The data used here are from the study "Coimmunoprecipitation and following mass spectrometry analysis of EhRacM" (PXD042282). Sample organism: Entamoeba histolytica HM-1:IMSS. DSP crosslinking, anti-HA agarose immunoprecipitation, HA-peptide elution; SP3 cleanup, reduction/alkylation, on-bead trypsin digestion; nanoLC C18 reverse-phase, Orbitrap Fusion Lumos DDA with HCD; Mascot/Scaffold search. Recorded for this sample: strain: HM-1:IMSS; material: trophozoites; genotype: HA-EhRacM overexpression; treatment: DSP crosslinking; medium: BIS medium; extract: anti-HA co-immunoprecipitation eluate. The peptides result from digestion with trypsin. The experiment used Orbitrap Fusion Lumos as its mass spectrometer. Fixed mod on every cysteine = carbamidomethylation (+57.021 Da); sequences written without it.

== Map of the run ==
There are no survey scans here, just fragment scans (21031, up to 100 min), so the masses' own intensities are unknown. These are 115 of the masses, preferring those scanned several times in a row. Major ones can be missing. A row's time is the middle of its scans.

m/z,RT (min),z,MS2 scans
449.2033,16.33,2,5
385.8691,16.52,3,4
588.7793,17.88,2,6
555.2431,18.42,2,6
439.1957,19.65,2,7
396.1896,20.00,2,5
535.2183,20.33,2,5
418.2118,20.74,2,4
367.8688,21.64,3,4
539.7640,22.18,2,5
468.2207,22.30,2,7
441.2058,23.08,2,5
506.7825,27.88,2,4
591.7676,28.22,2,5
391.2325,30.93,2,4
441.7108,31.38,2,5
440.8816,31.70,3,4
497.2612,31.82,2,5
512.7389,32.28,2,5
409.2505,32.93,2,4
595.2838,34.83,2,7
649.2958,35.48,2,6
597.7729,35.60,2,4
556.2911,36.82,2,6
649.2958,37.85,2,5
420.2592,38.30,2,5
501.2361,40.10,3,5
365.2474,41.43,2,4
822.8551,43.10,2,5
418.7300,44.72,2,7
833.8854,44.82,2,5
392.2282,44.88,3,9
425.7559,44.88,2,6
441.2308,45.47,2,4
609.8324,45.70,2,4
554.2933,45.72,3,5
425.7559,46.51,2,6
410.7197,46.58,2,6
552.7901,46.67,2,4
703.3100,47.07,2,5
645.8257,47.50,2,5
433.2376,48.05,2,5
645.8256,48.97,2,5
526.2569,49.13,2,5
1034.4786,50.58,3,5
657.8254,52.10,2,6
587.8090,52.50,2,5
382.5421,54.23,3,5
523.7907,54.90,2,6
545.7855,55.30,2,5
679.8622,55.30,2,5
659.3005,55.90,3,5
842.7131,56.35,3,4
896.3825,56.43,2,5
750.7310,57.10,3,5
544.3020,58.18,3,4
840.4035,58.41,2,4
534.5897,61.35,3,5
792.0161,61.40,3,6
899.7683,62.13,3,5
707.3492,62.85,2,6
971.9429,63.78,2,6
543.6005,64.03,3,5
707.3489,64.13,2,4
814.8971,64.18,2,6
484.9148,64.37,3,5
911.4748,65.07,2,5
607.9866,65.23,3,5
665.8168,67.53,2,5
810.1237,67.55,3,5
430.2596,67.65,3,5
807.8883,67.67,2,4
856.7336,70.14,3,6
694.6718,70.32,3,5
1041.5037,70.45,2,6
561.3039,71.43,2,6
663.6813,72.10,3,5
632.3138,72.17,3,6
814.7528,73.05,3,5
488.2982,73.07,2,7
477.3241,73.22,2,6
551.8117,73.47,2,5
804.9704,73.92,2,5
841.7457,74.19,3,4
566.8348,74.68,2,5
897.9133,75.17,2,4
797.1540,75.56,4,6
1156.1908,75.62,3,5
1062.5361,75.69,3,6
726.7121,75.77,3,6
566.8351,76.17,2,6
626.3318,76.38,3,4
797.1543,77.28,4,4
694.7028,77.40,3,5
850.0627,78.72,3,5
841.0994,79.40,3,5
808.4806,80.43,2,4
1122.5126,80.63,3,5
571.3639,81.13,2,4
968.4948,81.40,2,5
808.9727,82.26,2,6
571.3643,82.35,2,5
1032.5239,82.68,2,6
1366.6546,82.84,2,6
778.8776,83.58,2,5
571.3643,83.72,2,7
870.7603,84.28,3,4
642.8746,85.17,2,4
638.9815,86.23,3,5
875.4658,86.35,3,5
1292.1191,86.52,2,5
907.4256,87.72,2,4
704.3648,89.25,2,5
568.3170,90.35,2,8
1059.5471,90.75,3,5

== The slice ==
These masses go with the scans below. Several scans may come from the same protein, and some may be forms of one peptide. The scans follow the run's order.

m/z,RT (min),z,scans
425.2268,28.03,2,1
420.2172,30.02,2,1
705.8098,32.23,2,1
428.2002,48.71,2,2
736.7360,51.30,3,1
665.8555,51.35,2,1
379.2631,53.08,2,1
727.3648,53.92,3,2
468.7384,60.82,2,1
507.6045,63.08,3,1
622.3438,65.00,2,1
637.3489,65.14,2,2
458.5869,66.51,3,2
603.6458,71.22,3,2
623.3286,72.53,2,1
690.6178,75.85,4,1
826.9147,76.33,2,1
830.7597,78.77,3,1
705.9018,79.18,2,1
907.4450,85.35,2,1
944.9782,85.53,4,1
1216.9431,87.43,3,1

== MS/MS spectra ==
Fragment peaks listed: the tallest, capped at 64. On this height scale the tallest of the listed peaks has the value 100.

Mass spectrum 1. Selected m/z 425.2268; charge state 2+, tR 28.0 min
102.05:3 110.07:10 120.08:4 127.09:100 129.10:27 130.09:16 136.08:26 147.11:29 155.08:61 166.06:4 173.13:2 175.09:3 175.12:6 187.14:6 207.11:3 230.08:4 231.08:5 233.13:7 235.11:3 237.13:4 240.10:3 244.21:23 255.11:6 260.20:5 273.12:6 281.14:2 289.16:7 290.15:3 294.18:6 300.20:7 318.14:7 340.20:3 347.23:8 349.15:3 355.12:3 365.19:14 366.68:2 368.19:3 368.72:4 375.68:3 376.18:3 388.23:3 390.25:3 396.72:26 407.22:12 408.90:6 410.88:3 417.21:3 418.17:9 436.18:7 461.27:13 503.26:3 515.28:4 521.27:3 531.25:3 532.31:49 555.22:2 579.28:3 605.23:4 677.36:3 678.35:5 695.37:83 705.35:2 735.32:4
Leading candidate: GPYANSIK (firm, 99%)
Annotation: 147.11 is y1+ +K, 260.20 is y2+ +I, 347.23 is y3+ +S, 461.27 is y4+ +N, 532.31 is y5+ +A, 695.37 is y6+ +Y, 396.72 is y7++ +P, 155.08 is b2+ +GP, 318.14 is b3+ +Y, 129.10 is y1-H2O+, 130.09 is y1-NH3+, 515.28 is y5-NH3+, 677.36 is y6-H2O+, 678.35 is y6-NH3+, 127.09 is a2+, 290.15 is a3+, 207.11 is internal YA-CO, 235.11 is internal YA, 255.11 is internal ANS-H2O, 273.12 is internal ANS, 349.15 is internal YAN, 436.18 is internal YANS, 136.08 is Imm-Y

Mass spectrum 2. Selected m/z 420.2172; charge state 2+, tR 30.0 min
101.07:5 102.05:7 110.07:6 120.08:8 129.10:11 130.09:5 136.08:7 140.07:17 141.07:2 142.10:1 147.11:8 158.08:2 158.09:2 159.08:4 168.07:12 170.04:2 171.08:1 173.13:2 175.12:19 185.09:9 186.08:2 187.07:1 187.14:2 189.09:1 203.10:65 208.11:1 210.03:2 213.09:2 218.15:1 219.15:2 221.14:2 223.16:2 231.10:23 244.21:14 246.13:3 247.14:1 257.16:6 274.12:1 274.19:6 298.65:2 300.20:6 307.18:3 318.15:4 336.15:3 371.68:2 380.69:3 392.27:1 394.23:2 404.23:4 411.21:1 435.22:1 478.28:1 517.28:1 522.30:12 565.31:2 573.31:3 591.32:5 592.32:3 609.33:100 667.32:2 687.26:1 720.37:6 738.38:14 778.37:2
Leading candidate: TESTFVR (firm, 99%)
Annotation: 175.12 is y1+ +R, 274.19 is y2+ +V, 522.30 is y4+ +TF, 609.33 is y5+ +S, 738.38 is y6+ +E, 231.10 is b2+ +TE, 158.09 is y1-NH3+, 257.16 is y2-NH3+, 404.23 is y3-NH3+, 591.32 is y5-H2O+, 720.37 is y6-H2O+, 213.09 is b2-H2O+, 203.10 is a2+, 411.21 is precursor-H2O++, 171.08 is internal ST-H2O, 189.09 is internal ST, 219.15 is internal FV-CO, 247.14 is internal FV, 318.15 is internal STF-H2O, 336.15 is internal STF, 435.22 is internal STFV, 102.05 is Imm-E, 120.08 is Imm-F

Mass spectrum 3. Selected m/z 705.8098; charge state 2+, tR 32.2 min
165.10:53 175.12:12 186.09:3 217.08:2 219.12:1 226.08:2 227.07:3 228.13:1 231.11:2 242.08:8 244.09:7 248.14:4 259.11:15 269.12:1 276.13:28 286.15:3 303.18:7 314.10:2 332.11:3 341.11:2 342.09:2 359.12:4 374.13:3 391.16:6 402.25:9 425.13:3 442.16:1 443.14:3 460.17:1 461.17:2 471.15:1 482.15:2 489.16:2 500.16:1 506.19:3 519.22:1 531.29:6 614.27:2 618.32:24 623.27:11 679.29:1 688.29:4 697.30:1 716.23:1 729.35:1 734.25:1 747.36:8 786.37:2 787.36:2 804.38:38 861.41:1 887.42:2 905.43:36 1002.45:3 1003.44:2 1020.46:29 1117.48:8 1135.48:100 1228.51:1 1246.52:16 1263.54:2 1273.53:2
Leading candidate: FQDDTGESEVQR (firm, 99%)
Annotation: 175.12 is y1+ +R, 303.18 is y2+ +Q, 402.25 is y3+ +V, 531.29 is y4+ +E, 618.32 is y5+ +S, 747.36 is y6+ +E, 804.38 is y7+ +G, 905.43 is y8+ +T, 1020.46 is y9+ +D, 1135.48 is y10+ +D, 1263.54 is y11+ +Q, 276.13 is b2+ +FQ, 391.16 is b3+ +D, 506.19 is b4+ +D, 286.15 is y2-NH3+, 729.35 is y6-H2O+, 786.37 is y7-H2O+, 787.36 is y7-NH3+, 887.42 is y8-H2O+, 1002.45 is y9-H2O+, 1003.44 is y9-NH3+, 1117.48 is y10-H2O+, 1246.52 is y11-NH3+, 623.27 is y11-H2O++, 259.11 is b2-NH3+, 374.13 is b3-NH3+, 489.16 is b4-NH3+, 248.14 is a2+, 697.30 is precursor-NH3++, 217.08 is internal DT, 228.13 is internal VQ, 244.09 is internal QD, 314.10 is internal DDT-H2O, 332.11 is internal DDT, 359.12 is internal QDD, 460.17 is internal QDDT

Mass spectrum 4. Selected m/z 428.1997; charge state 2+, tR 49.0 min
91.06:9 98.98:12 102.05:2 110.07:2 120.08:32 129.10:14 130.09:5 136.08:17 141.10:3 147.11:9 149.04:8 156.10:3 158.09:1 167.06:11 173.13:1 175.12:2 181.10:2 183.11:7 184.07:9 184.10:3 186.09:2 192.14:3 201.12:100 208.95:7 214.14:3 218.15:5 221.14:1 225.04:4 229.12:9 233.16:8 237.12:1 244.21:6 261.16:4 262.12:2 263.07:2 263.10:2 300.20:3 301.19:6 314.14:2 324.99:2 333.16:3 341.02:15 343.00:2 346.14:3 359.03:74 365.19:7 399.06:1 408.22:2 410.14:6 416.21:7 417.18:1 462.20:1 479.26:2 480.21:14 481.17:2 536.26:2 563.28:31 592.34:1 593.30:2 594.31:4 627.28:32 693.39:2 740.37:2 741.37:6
Leading candidate: DLFDM[Oxidation]AK (firm, 99%)
Annotation: 147.11 is y1+ +K, 218.15 is y2+ +A, 365.19 is y3+ +M[Oxidation], 480.21 is y4+ +D, 627.28 is y5+ +F, 314.14 is y5++, 740.37 is y6+ +L, 229.12 is b2+ +DL, 129.10 is y1-H2O+, 130.09 is y1-NH3+, 301.19 is y3-CH4SO+, 416.21 is y4-CH4SO+, 462.20 is y4-H2O+, 563.28 is y5-CH4SO+, 201.12 is a2+, 410.14 is internal FDM[Oxidation], 481.17 is internal FDM[Oxidation]A, 120.08 is Imm-F

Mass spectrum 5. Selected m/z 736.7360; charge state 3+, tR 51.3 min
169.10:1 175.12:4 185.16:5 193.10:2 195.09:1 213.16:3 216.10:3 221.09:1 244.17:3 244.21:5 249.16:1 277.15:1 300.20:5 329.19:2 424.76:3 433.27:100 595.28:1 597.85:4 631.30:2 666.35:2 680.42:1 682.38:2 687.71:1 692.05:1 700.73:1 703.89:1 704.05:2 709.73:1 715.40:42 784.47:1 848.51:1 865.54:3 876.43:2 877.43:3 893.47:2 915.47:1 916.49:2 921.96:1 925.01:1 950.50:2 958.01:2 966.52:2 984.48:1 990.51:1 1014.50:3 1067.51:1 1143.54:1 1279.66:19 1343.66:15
Leading candidate: VLM[Oxidation]ATNRPDTLDPALVRPGR (good, 90%)
Annotation: 175.12 is y1+ +R, 329.19 is y3+ +PG, 865.54 is y8+, 433.27 is y8++, 597.85 is y11++ +TLD, 703.89 is y13++ +PD, 925.01 is y17++, 213.16 is b2+ +VL, 1014.50 is b9+, 1343.66 is b12+ +TLD, 680.42 is y6-NH3+, 848.51 is y8-NH3+, 424.76 is y8-NH3++, 916.49 is y17-NH3++, 950.50 is b9-CH4SO+, 1279.66 is b12-CH4SO+, 185.16 is a2+, 715.40 is precursor-CH4SO+++, 169.10 is internal PA, 216.10 is internal TN

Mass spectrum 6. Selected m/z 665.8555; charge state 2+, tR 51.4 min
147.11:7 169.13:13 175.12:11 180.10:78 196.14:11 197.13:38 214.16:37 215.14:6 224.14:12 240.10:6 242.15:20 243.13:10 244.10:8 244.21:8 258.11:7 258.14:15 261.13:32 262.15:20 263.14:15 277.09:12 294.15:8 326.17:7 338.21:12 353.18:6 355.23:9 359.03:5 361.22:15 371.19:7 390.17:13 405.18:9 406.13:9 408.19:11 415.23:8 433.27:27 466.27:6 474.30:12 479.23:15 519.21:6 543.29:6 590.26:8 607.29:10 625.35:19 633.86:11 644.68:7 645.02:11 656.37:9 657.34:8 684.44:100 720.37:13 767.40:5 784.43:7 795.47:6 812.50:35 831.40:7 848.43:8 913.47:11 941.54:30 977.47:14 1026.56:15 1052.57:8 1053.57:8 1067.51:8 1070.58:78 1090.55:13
Leading candidate: LM[Oxidation]EEQPLLVSR (firm, 99%)
Annotation: 175.12 is y1+ +R, 262.15 is y2+ +S, 361.22 is y3+ +V, 474.30 is y4+ +L, 684.44 is y6+ +PL, 812.50 is y7+ +Q, 941.54 is y8+ +E, 1070.58 is y9+ +E, 261.13 is b2+ +LM[Oxidation], 390.17 is b3+ +E, 519.21 is b4+ +E, 795.47 is y7-NH3+, 1052.57 is y9-H2O+, 1053.57 is y9-NH3+, 197.13 is b2-CH4SO+, 326.17 is b3-CH4SO+, 633.86 is precursor-CH4SO++, 657.34 is precursor-NH3++, 406.13 is internal M[Oxidation]EE

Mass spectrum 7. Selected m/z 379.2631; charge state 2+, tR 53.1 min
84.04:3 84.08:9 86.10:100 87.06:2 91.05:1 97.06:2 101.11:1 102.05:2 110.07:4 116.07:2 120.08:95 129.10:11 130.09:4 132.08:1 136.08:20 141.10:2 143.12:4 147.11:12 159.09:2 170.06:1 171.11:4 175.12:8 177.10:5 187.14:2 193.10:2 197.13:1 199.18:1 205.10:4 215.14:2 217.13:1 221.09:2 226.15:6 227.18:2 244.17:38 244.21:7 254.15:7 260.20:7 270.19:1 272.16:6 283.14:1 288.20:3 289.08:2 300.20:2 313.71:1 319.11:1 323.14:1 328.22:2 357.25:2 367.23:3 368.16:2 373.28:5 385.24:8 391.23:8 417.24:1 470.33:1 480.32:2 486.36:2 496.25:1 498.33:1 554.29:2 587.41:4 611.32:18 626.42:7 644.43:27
Leading candidate: IGTILLK (firm, 99%)
Annotation: 147.11 is y1+ +K, 260.20 is y2+ +L, 373.28 is y3+ +L, 486.36 is y4+ +I, 587.41 is y5+ +T, 644.43 is y6+ +G, 171.11 is b2+ +IG, 272.16 is b3+ +T, 385.24 is b4+ +I, 498.33 is b5+ +L, 129.10 is y1-H2O+, 130.09 is y1-NH3+, 626.42 is y6-H2O+, 313.71 is y6-H2O++, 254.15 is b3-H2O+, 367.23 is b4-H2O+, 480.32 is b5-H2O+, 143.12 is a2+, 244.17 is a3+, 357.25 is a4+, 470.33 is a5+, 187.14 is internal TI-CO, 197.13 is internal TI-H2O, 199.18 is internal IL-CO, 215.14 is internal TI, 227.18 is internal IL, 328.22 is internal TIL, 84.08 is Imm-K-NH3, 86.10 is Imm-L/I, 101.11 is Imm-K

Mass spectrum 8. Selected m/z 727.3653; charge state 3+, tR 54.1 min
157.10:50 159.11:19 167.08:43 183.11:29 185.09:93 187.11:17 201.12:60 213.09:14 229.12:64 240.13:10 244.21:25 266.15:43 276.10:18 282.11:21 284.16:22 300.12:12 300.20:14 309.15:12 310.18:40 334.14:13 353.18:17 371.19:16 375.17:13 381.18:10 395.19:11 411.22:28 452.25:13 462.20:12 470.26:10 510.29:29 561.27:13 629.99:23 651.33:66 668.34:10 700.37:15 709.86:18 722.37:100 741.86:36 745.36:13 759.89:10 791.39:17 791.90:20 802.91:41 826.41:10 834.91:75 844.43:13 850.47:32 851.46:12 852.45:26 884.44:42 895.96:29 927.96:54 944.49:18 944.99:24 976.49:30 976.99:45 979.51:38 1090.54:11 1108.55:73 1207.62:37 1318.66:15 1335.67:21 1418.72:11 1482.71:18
Leading candidate: IDPSVSVM[Oxidation]QVEEKPDVTYK (firm, 99%)
Annotation: 310.18 is y2+ +YK, 411.22 is y3+ +T, 510.29 is y4+ +V, 722.37 is y6+ +PD, 850.47 is y7+ +K, 979.51 is y8+ +E, 1108.55 is y9+ +E, 1207.62 is y10+ +V, 1335.67 is y11+ +Q, 668.34 is y11++, 1482.71 is y12+ +M[Oxidation], 741.86 is y12++, 791.39 is y13++ +V, 834.91 is y14++ +S, 884.44 is y15++ +V, 927.96 is y16++ +S, 976.49 is y17++ +P, 651.33 is y17+++, 229.12 is b2+ +ID, 1090.54 is y9-H2O+, 1318.66 is y11-NH3+, 1418.72 is y12-CH4SO+, 709.86 is y12-CH4SO++, 802.91 is y14-CH4SO++, 852.45 is y15-CH4SO++, 895.96 is y16-CH4SO++, 944.49 is y17-CH4SO++, 395.19 is b4-H2O+, 201.12 is a2+, 157.10 is internal PS-CO, 159.11 is internal SV-CO, 167.08 is internal PS-H2O, 185.09 is internal PS, 187.11 is internal SV, 213.09 is internal DP, 266.15 is internal PSV-H2O, 276.10 is internal M[Oxidation]Q, 282.11 is internal DPS-H2O, 284.16 is internal PSV, 300.12 is internal DPS, 334.14 is internal SVM[Oxidation], 371.19 is internal PSVS, 375.17 is internal VM[Oxidation]Q, 462.20 is internal SVM[Oxidation]Q, 470.26 is internal PSVSV, 791.90 is y13++ iso1, 944.99 is y17-CH4SO++ iso1, 976.99 is y17++ iso1

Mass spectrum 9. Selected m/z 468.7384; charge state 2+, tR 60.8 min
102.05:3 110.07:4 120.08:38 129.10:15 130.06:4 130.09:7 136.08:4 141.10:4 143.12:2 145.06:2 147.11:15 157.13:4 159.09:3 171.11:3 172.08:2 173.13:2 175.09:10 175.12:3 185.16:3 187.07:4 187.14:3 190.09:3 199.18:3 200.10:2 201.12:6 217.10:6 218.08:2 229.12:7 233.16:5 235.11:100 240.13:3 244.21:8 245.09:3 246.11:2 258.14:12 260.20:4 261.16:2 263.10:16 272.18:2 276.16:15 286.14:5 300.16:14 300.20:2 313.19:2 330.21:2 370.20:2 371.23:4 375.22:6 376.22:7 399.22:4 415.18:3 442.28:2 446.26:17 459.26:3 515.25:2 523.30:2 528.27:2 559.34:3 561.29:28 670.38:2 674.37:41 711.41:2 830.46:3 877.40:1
Leading candidate: DFLDAVEK (firm, 99%)
Annotation: 147.11 is y1+ +K, 276.16 is y2+ +E, 375.22 is y3+ +V, 446.26 is y4+ +A, 561.29 is y5+ +D, 674.37 is y6+ +L, 263.10 is b2+ +DF, 129.10 is y1-H2O+, 130.09 is y1-NH3+, 258.14 is y2-H2O+, 245.09 is b2-H2O+, 235.11 is a2+, 143.12 is internal AV-CO, 171.11 is internal AV, 187.07 is internal DA, 201.12 is internal LD-CO, 229.12 is internal LD, 233.16 is internal FL-CO, 261.16 is internal FL, 286.14 is internal DAV, 300.16 is internal LDA, 399.22 is internal LDAV, 415.18 is internal DAVE, 102.05 is Imm-E, 120.08 is Imm-F

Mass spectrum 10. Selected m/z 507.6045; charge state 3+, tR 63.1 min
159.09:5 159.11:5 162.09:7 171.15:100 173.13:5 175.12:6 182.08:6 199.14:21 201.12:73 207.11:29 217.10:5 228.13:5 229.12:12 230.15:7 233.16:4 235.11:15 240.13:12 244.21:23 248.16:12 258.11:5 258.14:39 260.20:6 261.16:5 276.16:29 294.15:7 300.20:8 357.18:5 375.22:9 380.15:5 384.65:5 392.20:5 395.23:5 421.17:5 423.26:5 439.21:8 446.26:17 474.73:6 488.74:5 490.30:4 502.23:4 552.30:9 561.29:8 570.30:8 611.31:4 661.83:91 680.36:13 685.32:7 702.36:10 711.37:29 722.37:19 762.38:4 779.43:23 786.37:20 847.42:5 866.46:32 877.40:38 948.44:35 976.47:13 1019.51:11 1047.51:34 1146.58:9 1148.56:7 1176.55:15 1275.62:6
Against scan 9, this peptide measures about 584.33 Da heavier. Recurring here: scan 9's y2+, y3+, y4+ and y5+.
Leading candidate: VVTERDFLDAVEK (firm, 99%)
Annotation: 276.16 is y2+ +EK, 375.22 is y3+ +V, 446.26 is y4+ +A, 561.29 is y5+ +D, 611.31 is y10++, 661.83 is y11++ +T, 711.37 is y12++ +V, 199.14 is b2+ +VV, 1146.58 is b10+, 258.14 is y2-H2O+, 702.36 is y12-H2O++, 171.15 is a2+, 502.23 is internal TERD

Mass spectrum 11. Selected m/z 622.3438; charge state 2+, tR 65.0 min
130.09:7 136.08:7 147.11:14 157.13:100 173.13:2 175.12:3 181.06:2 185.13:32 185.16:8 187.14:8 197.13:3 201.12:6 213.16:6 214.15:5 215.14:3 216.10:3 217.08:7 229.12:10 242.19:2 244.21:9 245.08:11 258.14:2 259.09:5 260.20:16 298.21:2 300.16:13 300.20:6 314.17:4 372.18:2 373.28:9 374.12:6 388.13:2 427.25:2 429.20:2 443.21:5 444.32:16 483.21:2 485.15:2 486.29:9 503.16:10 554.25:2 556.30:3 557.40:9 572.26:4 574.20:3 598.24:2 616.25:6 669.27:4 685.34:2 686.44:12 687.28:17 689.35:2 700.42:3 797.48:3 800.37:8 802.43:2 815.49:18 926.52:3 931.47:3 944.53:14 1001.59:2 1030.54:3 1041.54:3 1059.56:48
Leading candidate: ALDEEEIAILK (firm, 99%)
Annotation: 147.11 is y1+ +K, 260.20 is y2+ +L, 373.28 is y3+ +I, 444.32 is y4+ +A, 557.40 is y5+ +I, 686.44 is y6+ +E, 815.49 is y7+ +E, 944.53 is y8+ +E, 1059.56 is y9+ +D, 185.13 is b2+ +AL, 300.16 is b3+ +D, 429.20 is b4+ +E, 687.28 is b6+ +EE, 800.37 is b7+ +I, 130.09 is y1-NH3+, 242.19 is y2-H2O+, 797.48 is y7-H2O+, 926.52 is y8-H2O+, 1041.54 is y9-H2O+, 669.27 is b6-H2O+, 157.13 is a2+, 201.12 is internal LD-CO, 217.08 is internal DE-CO, 229.12 is internal LD, 245.08 is internal DE, 259.09 is internal EE, 298.21 is internal IAI, 314.17 is internal EIA, 372.18 is internal EEI, 374.12 is internal DEE, 388.13 is internal EEE, 427.25 is internal EIAI, 443.21 is internal EEIA, 503.16 is internal DEEE

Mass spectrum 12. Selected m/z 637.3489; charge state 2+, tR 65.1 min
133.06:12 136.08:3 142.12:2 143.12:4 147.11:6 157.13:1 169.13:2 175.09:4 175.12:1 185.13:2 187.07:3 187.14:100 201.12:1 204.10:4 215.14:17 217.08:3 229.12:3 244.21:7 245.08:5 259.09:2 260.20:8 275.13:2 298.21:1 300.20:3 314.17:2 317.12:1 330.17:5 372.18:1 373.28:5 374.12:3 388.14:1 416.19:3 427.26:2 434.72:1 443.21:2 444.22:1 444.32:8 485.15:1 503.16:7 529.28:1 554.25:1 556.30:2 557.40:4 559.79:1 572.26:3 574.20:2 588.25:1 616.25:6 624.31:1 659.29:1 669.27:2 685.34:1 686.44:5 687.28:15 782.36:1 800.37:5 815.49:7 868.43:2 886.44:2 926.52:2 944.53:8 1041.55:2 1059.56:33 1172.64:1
Leading candidate: TLDEEEIAILK (firm, 99%)
Annotation: 147.11 is y1+ +K, 260.20 is y2+ +L, 373.28 is y3+ +I, 444.32 is y4+ +A, 557.40 is y5+ +I, 686.44 is y6+ +E, 815.49 is y7+ +E, 944.53 is y8+ +E, 1059.56 is y9+ +D, 1172.64 is y10+ +L, 215.14 is b2+ +TL, 330.17 is b3+ +D, 588.25 is b5+ +EE, 926.52 is y8-H2O+, 1041.55 is y9-H2O+, 187.14 is a2+, 157.13 is internal IA-CO, 185.13 is internal IA, 201.12 is internal LD-CO, 217.08 is internal DE-CO, 229.12 is internal LD, 245.08 is internal DE, 259.09 is internal EE, 298.21 is internal IAI, 314.17 is internal EIA, 372.18 is internal EEI, 374.12 is internal DEE, 388.14 is internal EEE, 427.26 is internal EIAI, 443.21 is internal EEIA, 503.16 is internal DEEE

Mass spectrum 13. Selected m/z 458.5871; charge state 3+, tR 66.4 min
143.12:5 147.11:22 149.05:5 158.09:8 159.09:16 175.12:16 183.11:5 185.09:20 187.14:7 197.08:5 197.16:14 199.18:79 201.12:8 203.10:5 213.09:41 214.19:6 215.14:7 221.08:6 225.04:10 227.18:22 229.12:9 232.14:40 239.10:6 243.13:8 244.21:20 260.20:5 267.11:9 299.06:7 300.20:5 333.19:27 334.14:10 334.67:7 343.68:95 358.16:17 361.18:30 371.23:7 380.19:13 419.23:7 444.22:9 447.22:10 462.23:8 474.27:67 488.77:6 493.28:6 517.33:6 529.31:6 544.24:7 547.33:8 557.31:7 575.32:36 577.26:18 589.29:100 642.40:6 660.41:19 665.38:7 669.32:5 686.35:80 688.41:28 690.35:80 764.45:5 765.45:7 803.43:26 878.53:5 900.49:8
Leading candidate: KIEFGLPDIEGR (firm, 99%)
Annotation: 175.12 is y1+ +R, 232.14 is y2+ +G, 361.18 is y3+ +E, 474.27 is y4+ +I, 589.29 is y5+ +D, 686.35 is y6+ +P, 343.68 is y6++, 371.23 is b3+ +KIE, 575.32 is b5+ +FG, 688.41 is b6+ +L, 900.49 is b8+ +PD, 158.09 is y1-NH3+, 669.32 is y6-NH3+, 334.67 is y6-H2O++, 557.31 is b5-H2O+, 214.19 is a2+, 547.33 is a5+, 660.41 is a6+, 185.09 is internal PD-CO, 201.12 is internal DI-CO, 213.09 is internal PD, 215.14 is internal IE-CO, 229.12 is internal DI, 243.13 is internal IE, 334.14 is internal EFG, 358.16 is internal DIE, 447.22 is internal IEFG

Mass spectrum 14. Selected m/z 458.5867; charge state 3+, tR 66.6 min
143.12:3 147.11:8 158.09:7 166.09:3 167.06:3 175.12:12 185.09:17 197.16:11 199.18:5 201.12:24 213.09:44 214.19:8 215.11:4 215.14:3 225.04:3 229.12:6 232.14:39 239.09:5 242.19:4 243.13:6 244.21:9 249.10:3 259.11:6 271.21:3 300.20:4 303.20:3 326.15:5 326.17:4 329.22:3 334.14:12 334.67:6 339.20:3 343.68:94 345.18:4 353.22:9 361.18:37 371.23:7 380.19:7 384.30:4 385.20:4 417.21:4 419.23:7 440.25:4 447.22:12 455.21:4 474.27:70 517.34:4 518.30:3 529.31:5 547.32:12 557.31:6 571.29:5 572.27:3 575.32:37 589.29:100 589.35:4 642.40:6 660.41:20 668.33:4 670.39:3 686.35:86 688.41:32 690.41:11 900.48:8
The same precursor as scan 13 and at about the same time. Shared peaks include scan 13's b8+, y1+, y2+, y3+, y4+, y5+, y6+ and y6++.
Leading candidate: KIEFGLPDIEGR (firm, 99%)
Annotation: 175.12 is y1+ +R, 232.14 is y2+ +G, 361.18 is y3+ +E, 474.27 is y4+ +I, 589.29 is y5+ +D, 686.35 is y6+ +P, 343.68 is y6++, 242.19 is b2+ +KI, 371.23 is b3+ +E, 518.30 is b4+ +F, 575.32 is b5+ +G, 688.41 is b6+ +L, 900.48 is b8+ +PD, 158.09 is y1-NH3+, 215.11 is y2-NH3+, 571.29 is y5-H2O+, 572.27 is y5-NH3+, 668.33 is y6-H2O+, 334.67 is y6-H2O++, 353.22 is b3-H2O+, 557.31 is b5-H2O+, 670.39 is b6-H2O+, 214.19 is a2+, 547.32 is a5+, 660.41 is a6+, 185.09 is internal PD-CO, 201.12 is internal DI-CO, 213.09 is internal PD, 215.14 is internal IE-CO, 229.12 is internal DI, 243.13 is internal IE, 326.17 is internal LPD, 334.14 is internal EFG, 447.22 is internal IEFG, 455.21 is internal PDIE

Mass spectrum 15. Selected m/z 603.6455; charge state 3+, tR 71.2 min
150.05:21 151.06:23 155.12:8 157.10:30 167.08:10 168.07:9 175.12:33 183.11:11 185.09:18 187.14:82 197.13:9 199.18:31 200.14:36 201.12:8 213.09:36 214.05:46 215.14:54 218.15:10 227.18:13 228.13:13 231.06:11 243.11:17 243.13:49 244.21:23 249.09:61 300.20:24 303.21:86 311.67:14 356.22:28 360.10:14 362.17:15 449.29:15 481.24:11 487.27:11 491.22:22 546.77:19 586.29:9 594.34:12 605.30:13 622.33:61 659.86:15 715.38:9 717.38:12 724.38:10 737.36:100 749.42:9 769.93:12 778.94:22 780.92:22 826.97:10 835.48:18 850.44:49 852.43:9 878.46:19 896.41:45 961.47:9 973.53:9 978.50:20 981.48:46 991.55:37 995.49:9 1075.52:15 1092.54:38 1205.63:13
Leading candidate: TM[Oxidation]LELINQLDGFDKR (firm, 99%)
Annotation: 175.12 is y1+ +R, 303.21 is y2+ +K, 622.33 is y5+ +GFD, 311.67 is y5++, 737.36 is y6+ +D, 850.44 is y7+ +L, 978.50 is y8+ +Q, 1092.54 is y9+ +N, 546.77 is y9++, 1205.63 is y10+ +I, 659.86 is y11++ +L, 724.38 is y12++ +E, 780.92 is y13++ +L, 249.09 is b2+ +TM[Oxidation], 362.17 is b3+ +L, 491.22 is b4+ +E, 717.38 is b6+ +LI, 605.30 is y5-NH3+, 961.47 is y8-NH3+, 481.24 is y8-NH3++, 1075.52 is y9-NH3+, 715.38 is y12-H2O++, 185.09 is b2-CH4SO+, 586.29 is b5-H2O+, 199.18 is internal LI-CO, 200.14 is internal IN-CO, 215.14 is internal LE-CO, 227.18 is internal LI, 228.13 is internal IN, 243.11 is internal NQ, 243.13 is internal LE, 356.22 is internal LEL

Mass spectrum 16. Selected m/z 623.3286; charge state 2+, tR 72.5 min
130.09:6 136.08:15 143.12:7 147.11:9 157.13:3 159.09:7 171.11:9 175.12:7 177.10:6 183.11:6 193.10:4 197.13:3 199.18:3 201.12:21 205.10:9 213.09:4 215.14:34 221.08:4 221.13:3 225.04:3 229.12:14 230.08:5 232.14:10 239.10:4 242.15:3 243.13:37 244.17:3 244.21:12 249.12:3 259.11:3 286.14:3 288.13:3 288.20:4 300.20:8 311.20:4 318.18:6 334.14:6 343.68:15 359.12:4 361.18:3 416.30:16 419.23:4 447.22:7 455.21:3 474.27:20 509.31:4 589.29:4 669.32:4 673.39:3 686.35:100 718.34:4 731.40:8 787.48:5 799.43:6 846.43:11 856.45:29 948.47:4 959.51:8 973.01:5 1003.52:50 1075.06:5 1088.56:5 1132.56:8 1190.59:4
Relative to scan 14, the neutral mass is about 128.10 Da lighter. Recurring here: scan 14's y1+, y2+, y3+, y4+, y5+, y6+ and y6++. Moved by the same mass: scan 14's b3+ to 243.13 (b2+ here), b5+ to 447.22 (b4+ here).
Leading candidate: IEFGLPDIEGR (firm, 99%)
Annotation: 175.12 is y1+ +R, 232.14 is y2+ +G, 361.18 is y3+ +E, 474.27 is y4+ +I, 589.29 is y5+ +D, 686.35 is y6+ +P, 343.68 is y6++, 799.43 is y7+ +L, 856.45 is y8+ +G, 1003.52 is y9+ +F, 1132.56 is y10+ +E, 243.13 is b2+ +IE, 447.22 is b4+ +FG, 669.32 is y6-NH3+, 215.14 is a2+, 419.23 is a4+, 143.12 is internal GL-CO, 171.11 is internal GL, 177.10 is internal FG-CO, 201.12 is internal DI-CO, 205.10 is internal FG, 213.09 is internal PD, 229.12 is internal DI, 318.18 is internal FGL, 334.14 is internal EFG, 455.21 is internal PDIE

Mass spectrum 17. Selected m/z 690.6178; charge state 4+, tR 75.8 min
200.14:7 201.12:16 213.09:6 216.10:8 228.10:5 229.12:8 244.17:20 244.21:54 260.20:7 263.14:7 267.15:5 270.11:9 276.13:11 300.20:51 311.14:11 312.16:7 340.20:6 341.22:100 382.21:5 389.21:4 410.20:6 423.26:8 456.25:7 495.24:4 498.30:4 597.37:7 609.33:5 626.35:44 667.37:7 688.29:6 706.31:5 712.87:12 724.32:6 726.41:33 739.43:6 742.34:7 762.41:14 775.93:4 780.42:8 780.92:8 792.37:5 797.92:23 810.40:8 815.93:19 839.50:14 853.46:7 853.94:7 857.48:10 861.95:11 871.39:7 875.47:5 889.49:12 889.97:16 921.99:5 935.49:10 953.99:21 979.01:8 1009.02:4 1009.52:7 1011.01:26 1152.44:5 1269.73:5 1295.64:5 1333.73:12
Leading candidate: IREVVELPM[Oxidation]LHPEAFENLGIDPPK (firm, 99%)
Annotation: 244.17 is y2+ +PK, 341.22 is y3+ +P, 456.25 is y4+ +D, 626.35 is y6+ +GI, 739.43 is y7+ +L, 498.30 is b4+, 597.37 is b5+ +V, 726.41 is b6+ +E, 839.50 is b7+ +L, 1333.73 is b11+, 667.37 is b11++, 780.42 is b13++ +PE, 815.93 is b14++ +A, 953.99 is b16++ +FE, 1011.01 is b17++ +N, 609.33 is y6-NH3+, 382.21 is b3-NH3+, 1269.73 is b11-CH4SO+, 201.12 is internal EV-CO, 213.09 is internal DP, 229.12 is internal EV, 495.24 is internal PM[Oxidation]LH, 688.29 is internal PEAFEN, 780.92 is b13++ iso1

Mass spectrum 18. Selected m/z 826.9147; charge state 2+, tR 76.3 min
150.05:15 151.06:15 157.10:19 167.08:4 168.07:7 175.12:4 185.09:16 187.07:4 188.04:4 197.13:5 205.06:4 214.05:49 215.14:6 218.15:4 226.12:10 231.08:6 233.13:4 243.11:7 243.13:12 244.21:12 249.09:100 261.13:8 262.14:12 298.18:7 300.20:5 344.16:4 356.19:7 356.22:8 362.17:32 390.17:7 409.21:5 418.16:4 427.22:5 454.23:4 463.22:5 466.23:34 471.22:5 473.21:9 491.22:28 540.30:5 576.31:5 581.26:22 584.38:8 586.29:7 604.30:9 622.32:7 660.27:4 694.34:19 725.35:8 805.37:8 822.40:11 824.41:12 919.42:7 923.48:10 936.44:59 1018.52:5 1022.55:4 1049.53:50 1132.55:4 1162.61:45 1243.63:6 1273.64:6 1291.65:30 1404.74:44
Compared with scan 15, this peptide measures about 156.10 Da lighter. Shared peaks include that scan's b2+, b3+ and b4+. Shifted by that mass: scan 15's y5+ to 466.23 (y4+ here), y6+ to 581.26 (y5+ here), y7+ to 694.34 (y6+ here), y8+ to 822.40 (y7+ here), y9+ to 936.44 (y8+ here).
Leading candidate: TM[Oxidation]LELINQLDGFDK (firm, 99%)
Annotation: 262.14 is y2+ +DK, 409.21 is y3+ +F, 466.23 is y4+ +G, 581.26 is y5+ +D, 694.34 is y6+ +L, 822.40 is y7+ +Q, 936.44 is y8+ +N, 1049.53 is y9+ +I, 1162.61 is y10+ +L, 1291.65 is y11+ +E, 1404.74 is y12+ +L, 249.09 is b2+ +TM[Oxidation], 362.17 is b3+ +L, 491.22 is b4+ +E, 604.30 is b5+ +L, 805.37 is y7-NH3+, 919.42 is y8-NH3+, 1273.64 is y11-H2O+, 185.09 is b2-CH4SO+, 231.08 is b2-H2O+, 298.18 is b3-CH4SO+, 344.16 is b3-H2O+, 427.22 is b4-CH4SO+, 473.21 is b4-H2O+, 540.30 is b5-CH4SO+, 586.29 is b5-H2O+, 463.22 is a4+, 576.31 is a5+, 215.14 is internal LE-CO, 233.13 is internal M[Oxidation]L-CO, 243.11 is internal NQ, 243.13 is internal LE, 261.13 is internal M[Oxidation]L, 356.19 is internal INQ, 356.22 is internal LEL, 390.17 is internal M[Oxidation]LE, 471.22 is internal NQLD

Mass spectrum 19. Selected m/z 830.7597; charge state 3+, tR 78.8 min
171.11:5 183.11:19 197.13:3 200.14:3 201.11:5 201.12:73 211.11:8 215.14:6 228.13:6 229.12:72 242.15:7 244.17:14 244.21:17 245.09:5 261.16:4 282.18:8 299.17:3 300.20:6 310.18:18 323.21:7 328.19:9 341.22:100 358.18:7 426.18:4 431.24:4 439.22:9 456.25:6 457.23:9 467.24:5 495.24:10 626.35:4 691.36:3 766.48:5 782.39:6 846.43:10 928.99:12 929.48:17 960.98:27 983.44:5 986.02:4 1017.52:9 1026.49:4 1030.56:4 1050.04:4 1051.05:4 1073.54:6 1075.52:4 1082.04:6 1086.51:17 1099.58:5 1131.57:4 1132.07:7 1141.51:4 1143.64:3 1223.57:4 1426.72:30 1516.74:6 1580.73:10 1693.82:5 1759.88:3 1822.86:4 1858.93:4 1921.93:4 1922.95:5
Relative to scan 17, this peptide measures about 269.18 Da lighter. Recurring here: that scan's y2+, y3+, y4+ and y6+. Shifted by that mass: that scan's b4+ to 229.12 (b2+ here), b5+ to 328.19 (b3+ here), b6+ to 457.23 (b4+ here).
Leading candidate: EVVELPM[Oxidation]LHPEAFENLGIDPPK (firm, 99%)
Annotation: 244.17 is y2+ +PK, 341.22 is y3+ +P, 171.11 is y3++, 456.25 is y4+ +D, 626.35 is y6+ +GI, 1426.72 is y13+, 782.39 is y14++ +H, 960.98 is y17++ +PM[Oxidation]L, 1017.52 is y18++ +L, 1082.04 is y19++ +E, 1131.57 is y20++ +V, 229.12 is b2+ +EV, 328.19 is b3+ +V, 457.23 is b4+ +E, 1921.93 is b17+, 1075.52 is b19++ +ID, 323.21 is y3-H2O+, 928.99 is y17-CH4SO++, 1050.04 is y19-CH4SO++, 1073.54 is y19-NH3++, 1099.58 is y20-CH4SO++, 211.11 is b2-H2O+, 310.18 is b3-H2O+, 439.22 is b4-H2O+, 201.12 is a2+, 200.14 is internal NL-CO, 228.13 is internal NL, 245.09 is internal PM[Oxidation], 358.18 is internal LPM[Oxidation], 495.24 is internal PM[Oxidation]LH, 929.48 is y17-CH4SO++ iso1, 1132.07 is y20++ iso1, 1922.95 is b17+ iso1

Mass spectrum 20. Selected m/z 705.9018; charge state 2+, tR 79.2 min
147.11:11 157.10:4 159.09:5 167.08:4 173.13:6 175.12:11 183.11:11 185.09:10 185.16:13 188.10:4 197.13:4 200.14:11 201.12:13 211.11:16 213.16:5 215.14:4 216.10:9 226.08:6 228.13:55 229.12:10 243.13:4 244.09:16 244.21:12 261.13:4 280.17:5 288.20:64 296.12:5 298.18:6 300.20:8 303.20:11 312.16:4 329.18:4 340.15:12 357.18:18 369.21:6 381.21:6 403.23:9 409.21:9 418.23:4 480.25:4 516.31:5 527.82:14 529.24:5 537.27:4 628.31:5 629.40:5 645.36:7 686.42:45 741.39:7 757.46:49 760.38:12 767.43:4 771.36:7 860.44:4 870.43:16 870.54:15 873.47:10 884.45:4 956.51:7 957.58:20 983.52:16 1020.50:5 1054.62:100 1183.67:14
Leading candidate: LNEPSLAGLIDIR (firm, 99%)
Annotation: 175.12 is y1+ +R, 288.20 is y2+ +I, 403.23 is y3+ +D, 516.31 is y4+ +I, 629.40 is y5+ +L, 686.42 is y6+ +G, 757.46 is y7+ +A, 870.54 is y8+ +L, 1054.62 is y10+ +PS, 527.82 is y10++, 1183.67 is y11+ +E, 228.13 is b2+ +LN, 357.18 is b3+ +E, 211.11 is b2-NH3+, 340.15 is b3-NH3+, 200.14 is a2+, 329.18 is a3+, 157.10 is internal PS-CO, 167.08 is internal PS-H2O, 173.13 is internal SL-CO, 183.11 is internal SL-H2O, 185.09 is internal PS, 201.12 is internal SL, 216.10 is internal NE-CO, 226.08 is internal NE-H2O, 229.12 is internal ID, 244.09 is internal NE, 280.17 is internal PSL-H2O, 298.18 is internal PSL, 369.21 is internal PSLA
Looks chimeric with: VLDYHIELIM[Oxidation]LDNLDGVK (3+), giving 147.11 is y1+, 213.16 is b2+, 303.20 is y3+, 418.23 is y4+, 628.31 is b5+, 645.36 is y6+, 741.39 is b6+, 760.38 is y7+, 870.43 is b7+, 873.47 is y8+, 983.52 is b8+, 1020.50 is y9+

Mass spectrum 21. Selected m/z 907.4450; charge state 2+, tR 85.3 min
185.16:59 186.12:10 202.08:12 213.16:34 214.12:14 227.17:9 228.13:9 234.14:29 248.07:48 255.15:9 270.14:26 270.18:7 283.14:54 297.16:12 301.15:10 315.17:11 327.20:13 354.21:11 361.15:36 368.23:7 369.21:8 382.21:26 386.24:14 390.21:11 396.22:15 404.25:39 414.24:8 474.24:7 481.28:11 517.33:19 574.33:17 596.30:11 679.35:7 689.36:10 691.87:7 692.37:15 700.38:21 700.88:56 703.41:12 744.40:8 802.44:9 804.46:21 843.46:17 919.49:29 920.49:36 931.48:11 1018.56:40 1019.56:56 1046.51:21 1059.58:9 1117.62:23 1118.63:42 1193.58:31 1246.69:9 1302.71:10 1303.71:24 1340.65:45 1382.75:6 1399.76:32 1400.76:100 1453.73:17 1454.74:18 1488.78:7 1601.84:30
Leading candidate: SCIIFFDEIDAIGGTR (firm, 99%)
Annotation: 390.21 is y4+, 574.33 is y6+ +AI, 689.36 is y7+ +D, 802.44 is y8+ +I, 931.48 is y9+ +E, 1046.51 is y10+ +D, 1193.58 is y11+ +F, 1340.65 is y12+ +F, 1453.73 is y13+ +I, 248.07 is b2+ +SC, 361.15 is b3+ +I, 474.24 is b4+ +I, 1454.74 is y13+ iso1
Looks chimeric with: VLGGSPGQVVDTWLGLSK (2+), giving 213.16 is b2+, 234.14 is y2+, 270.18 is b3+, 327.20 is b4+, 404.25 is y4+, 414.24 is b5+, 517.33 is y5+, 703.41 is y6+, 804.46 is y7+, 919.49 is y8+, 1018.56 is y9+, 1117.62 is y10+, 1302.71 is y12+, 1399.76 is y13+

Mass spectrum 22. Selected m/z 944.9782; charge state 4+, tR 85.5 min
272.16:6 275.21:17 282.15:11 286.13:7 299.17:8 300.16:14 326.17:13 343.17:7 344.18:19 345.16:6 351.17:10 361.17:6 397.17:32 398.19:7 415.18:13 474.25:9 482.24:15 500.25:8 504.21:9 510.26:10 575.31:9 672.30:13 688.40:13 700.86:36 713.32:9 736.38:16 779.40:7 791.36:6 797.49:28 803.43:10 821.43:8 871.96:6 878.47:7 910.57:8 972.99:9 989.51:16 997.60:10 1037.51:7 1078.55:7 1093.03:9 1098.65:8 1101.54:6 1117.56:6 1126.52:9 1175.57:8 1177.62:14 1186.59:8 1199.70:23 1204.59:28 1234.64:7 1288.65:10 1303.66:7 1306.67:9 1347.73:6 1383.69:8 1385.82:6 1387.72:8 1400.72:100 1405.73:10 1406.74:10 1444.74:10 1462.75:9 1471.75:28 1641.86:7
Leading candidate: EVADLATEIHNLVGIQESDTGLAPVSQWDLNADKK (firm, 99%)
Annotation: 275.21 is y2+ +KK, 575.31 is y5+ +NAD, 688.40 is y6+ +L, 803.43 is y7+ +D, 989.51 is y8+ +W, 1117.56 is y9+ +Q, 1204.59 is y10+ +S, 1303.66 is y11+ +V, 1400.72 is y12+ +P, 700.86 is y12++, 1471.75 is y13+ +A, 736.38 is y13++, 1641.86 is y15+ +GL, 821.43 is y15++, 871.96 is y16++ +T, 972.99 is y18++ +SD, 1037.51 is y19++ +E, 1101.54 is y20++ +Q, 1186.59 is y22++ +GI, 415.18 is b4+, 1306.67 is b12+, 1405.73 is b13+ +V, 1462.75 is b14+ +G, 1383.69 is y12-NH3+, 1093.03 is y20-NH3++, 282.15 is b3-H2O+, 397.17 is b4-H2O+, 510.26 is b5-H2O+, 1175.57 is b11-H2O+, 1288.65 is b12-H2O+, 1387.72 is b13-H2O+, 1444.74 is b14-H2O+, 272.16 is a3+, 299.17 is internal GIQ, 326.17 is internal TEI-H2O, 344.18 is internal TEI, 1406.74 is b13+ iso1

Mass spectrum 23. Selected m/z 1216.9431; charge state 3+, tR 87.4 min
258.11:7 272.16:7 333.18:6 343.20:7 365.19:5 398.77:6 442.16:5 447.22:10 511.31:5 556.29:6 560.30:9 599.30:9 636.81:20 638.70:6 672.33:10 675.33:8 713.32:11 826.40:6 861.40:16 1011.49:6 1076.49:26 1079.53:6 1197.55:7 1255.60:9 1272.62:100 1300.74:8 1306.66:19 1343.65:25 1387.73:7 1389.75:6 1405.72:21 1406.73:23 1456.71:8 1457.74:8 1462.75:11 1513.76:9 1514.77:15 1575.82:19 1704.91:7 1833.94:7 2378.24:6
Relative to scan 22, this peptide measures about 128.08 Da lighter. Shared peaks include that scan's b12+, b13+ and b14+. Moved by the same mass, divided by the ion's charge: that scan's y10+ to 1076.49 (y9+ here), y12+ to 1272.62 (y11+ here), y12++ to 636.81 (y11++ here), y13+ to 1343.65 (y12+ here), y13++ to 672.33 (y12++ here).
Leading candidate: EVADLATEIHNLVGIQESDTGLAPVSQWDLNADK (good, 90%)
Annotation: 333.18 is y3+ +ADK, 447.22 is y4+ +N, 560.30 is y5+ +L, 675.33 is y6+ +D, 861.40 is y7+ +W, 1076.49 is y9+ +SQ, 1272.62 is y11+ +PV, 636.81 is y11++, 1343.65 is y12+ +A, 672.33 is y12++, 1513.76 is y14+ +GL, 599.30 is b6+, 1079.53 is b10+, 1306.66 is b12+ +NL, 1405.72 is b13+ +V, 1462.75 is b14+ +G, 1575.82 is b15+ +I, 1255.60 is y11-NH3+, 1387.73 is b13-H2O+, 272.16 is a3+, 258.11 is internal QE, 343.20 is internal TGLA, 365.19 is internal IHN, 713.32 is internal PVSQWD, 1406.73 is b13+ iso1, 1514.77 is y14+ iso1

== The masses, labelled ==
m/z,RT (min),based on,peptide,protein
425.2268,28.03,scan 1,GPYANSIK,26s protease regulatory subunit (C4M846)
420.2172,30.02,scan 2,TESTFVR,26s protease regulatory subunit (C4M846)
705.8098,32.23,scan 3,FQDDTGESEVQR,26s protease regulatory subunit (C4M846)
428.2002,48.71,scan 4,DLFDM[Oxidation]AK,26s protease regulatory subunit (C4M846)
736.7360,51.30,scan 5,VLM[Oxidation]ATNRPDTLDPALVRPGR,26s protease regulatory subunit (C4M846)
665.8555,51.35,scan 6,LM[Oxidation]EEQPLLVSR,26s protease regulatory subunit (C4M846)
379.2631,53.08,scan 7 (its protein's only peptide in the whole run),IGTILLK,Small nuclear ribonucleoprotein E (C4LW37) (rests on one peptide)
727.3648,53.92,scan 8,IDPSVSVM[Oxidation]QVEEKPDVTYK,26s protease regulatory subunit (C4M846)
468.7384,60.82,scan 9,DFLDAVEK,26s protease regulatory subunit (C4M846)
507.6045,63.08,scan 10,VVTERDFLDAVEK,26s protease regulatory subunit (C4M846)
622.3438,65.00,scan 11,ALDEEEIAILK,a variant or close relative of 26s protease regulatory subunit (C4M846)
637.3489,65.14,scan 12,TLDEEEIAILK,26s protease regulatory subunit (C4M846)
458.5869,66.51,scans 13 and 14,KIEFGLPDIEGR,26s protease regulatory subunit (C4M846)
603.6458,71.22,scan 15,TM[Oxidation]LELINQLDGFDKR,26s protease regulatory subunit (C4M846)
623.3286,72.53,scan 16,IEFGLPDIEGR,26s protease regulatory subunit (C4M846)
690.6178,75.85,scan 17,IREVVELPM[Oxidation]LHPEAFENLGIDPPK,26s protease regulatory subunit (C4M846)
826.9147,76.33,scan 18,TM[Oxidation]LELINQLDGFDK,26s protease regulatory subunit (C4M846)
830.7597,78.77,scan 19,EVVELPM[Oxidation]LHPEAFENLGIDPPK,26s protease regulatory subunit (C4M846)
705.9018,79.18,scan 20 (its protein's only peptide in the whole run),LNEPSLAGLIDIR,HEAT repeat domain containing protein (C4M2F5) (rests on one peptide)
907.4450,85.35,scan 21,SCIIFFDEIDAIGGTR,26s protease regulatory subunit (C4M846)
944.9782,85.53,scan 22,EVADLATEIHNLVGIQESDTGLAPVSQWDLNADKK,26s protease regulatory subunit (C4M846)
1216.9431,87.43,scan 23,EVADLATEIHNLVGIQESDTGLAPVSQWDLNADK,26s protease regulatory subunit (C4M846)

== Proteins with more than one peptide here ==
- Scans 1, 2, 3, 4, 5, 6, 8, 9, 10, 11, 12, 13, 14, 15, 16, 17, 18, 19, 21, 22 and 23: 20 peptides of 26s protease regulatory subunit (EHI_052050, C4M846) or of its close relatives.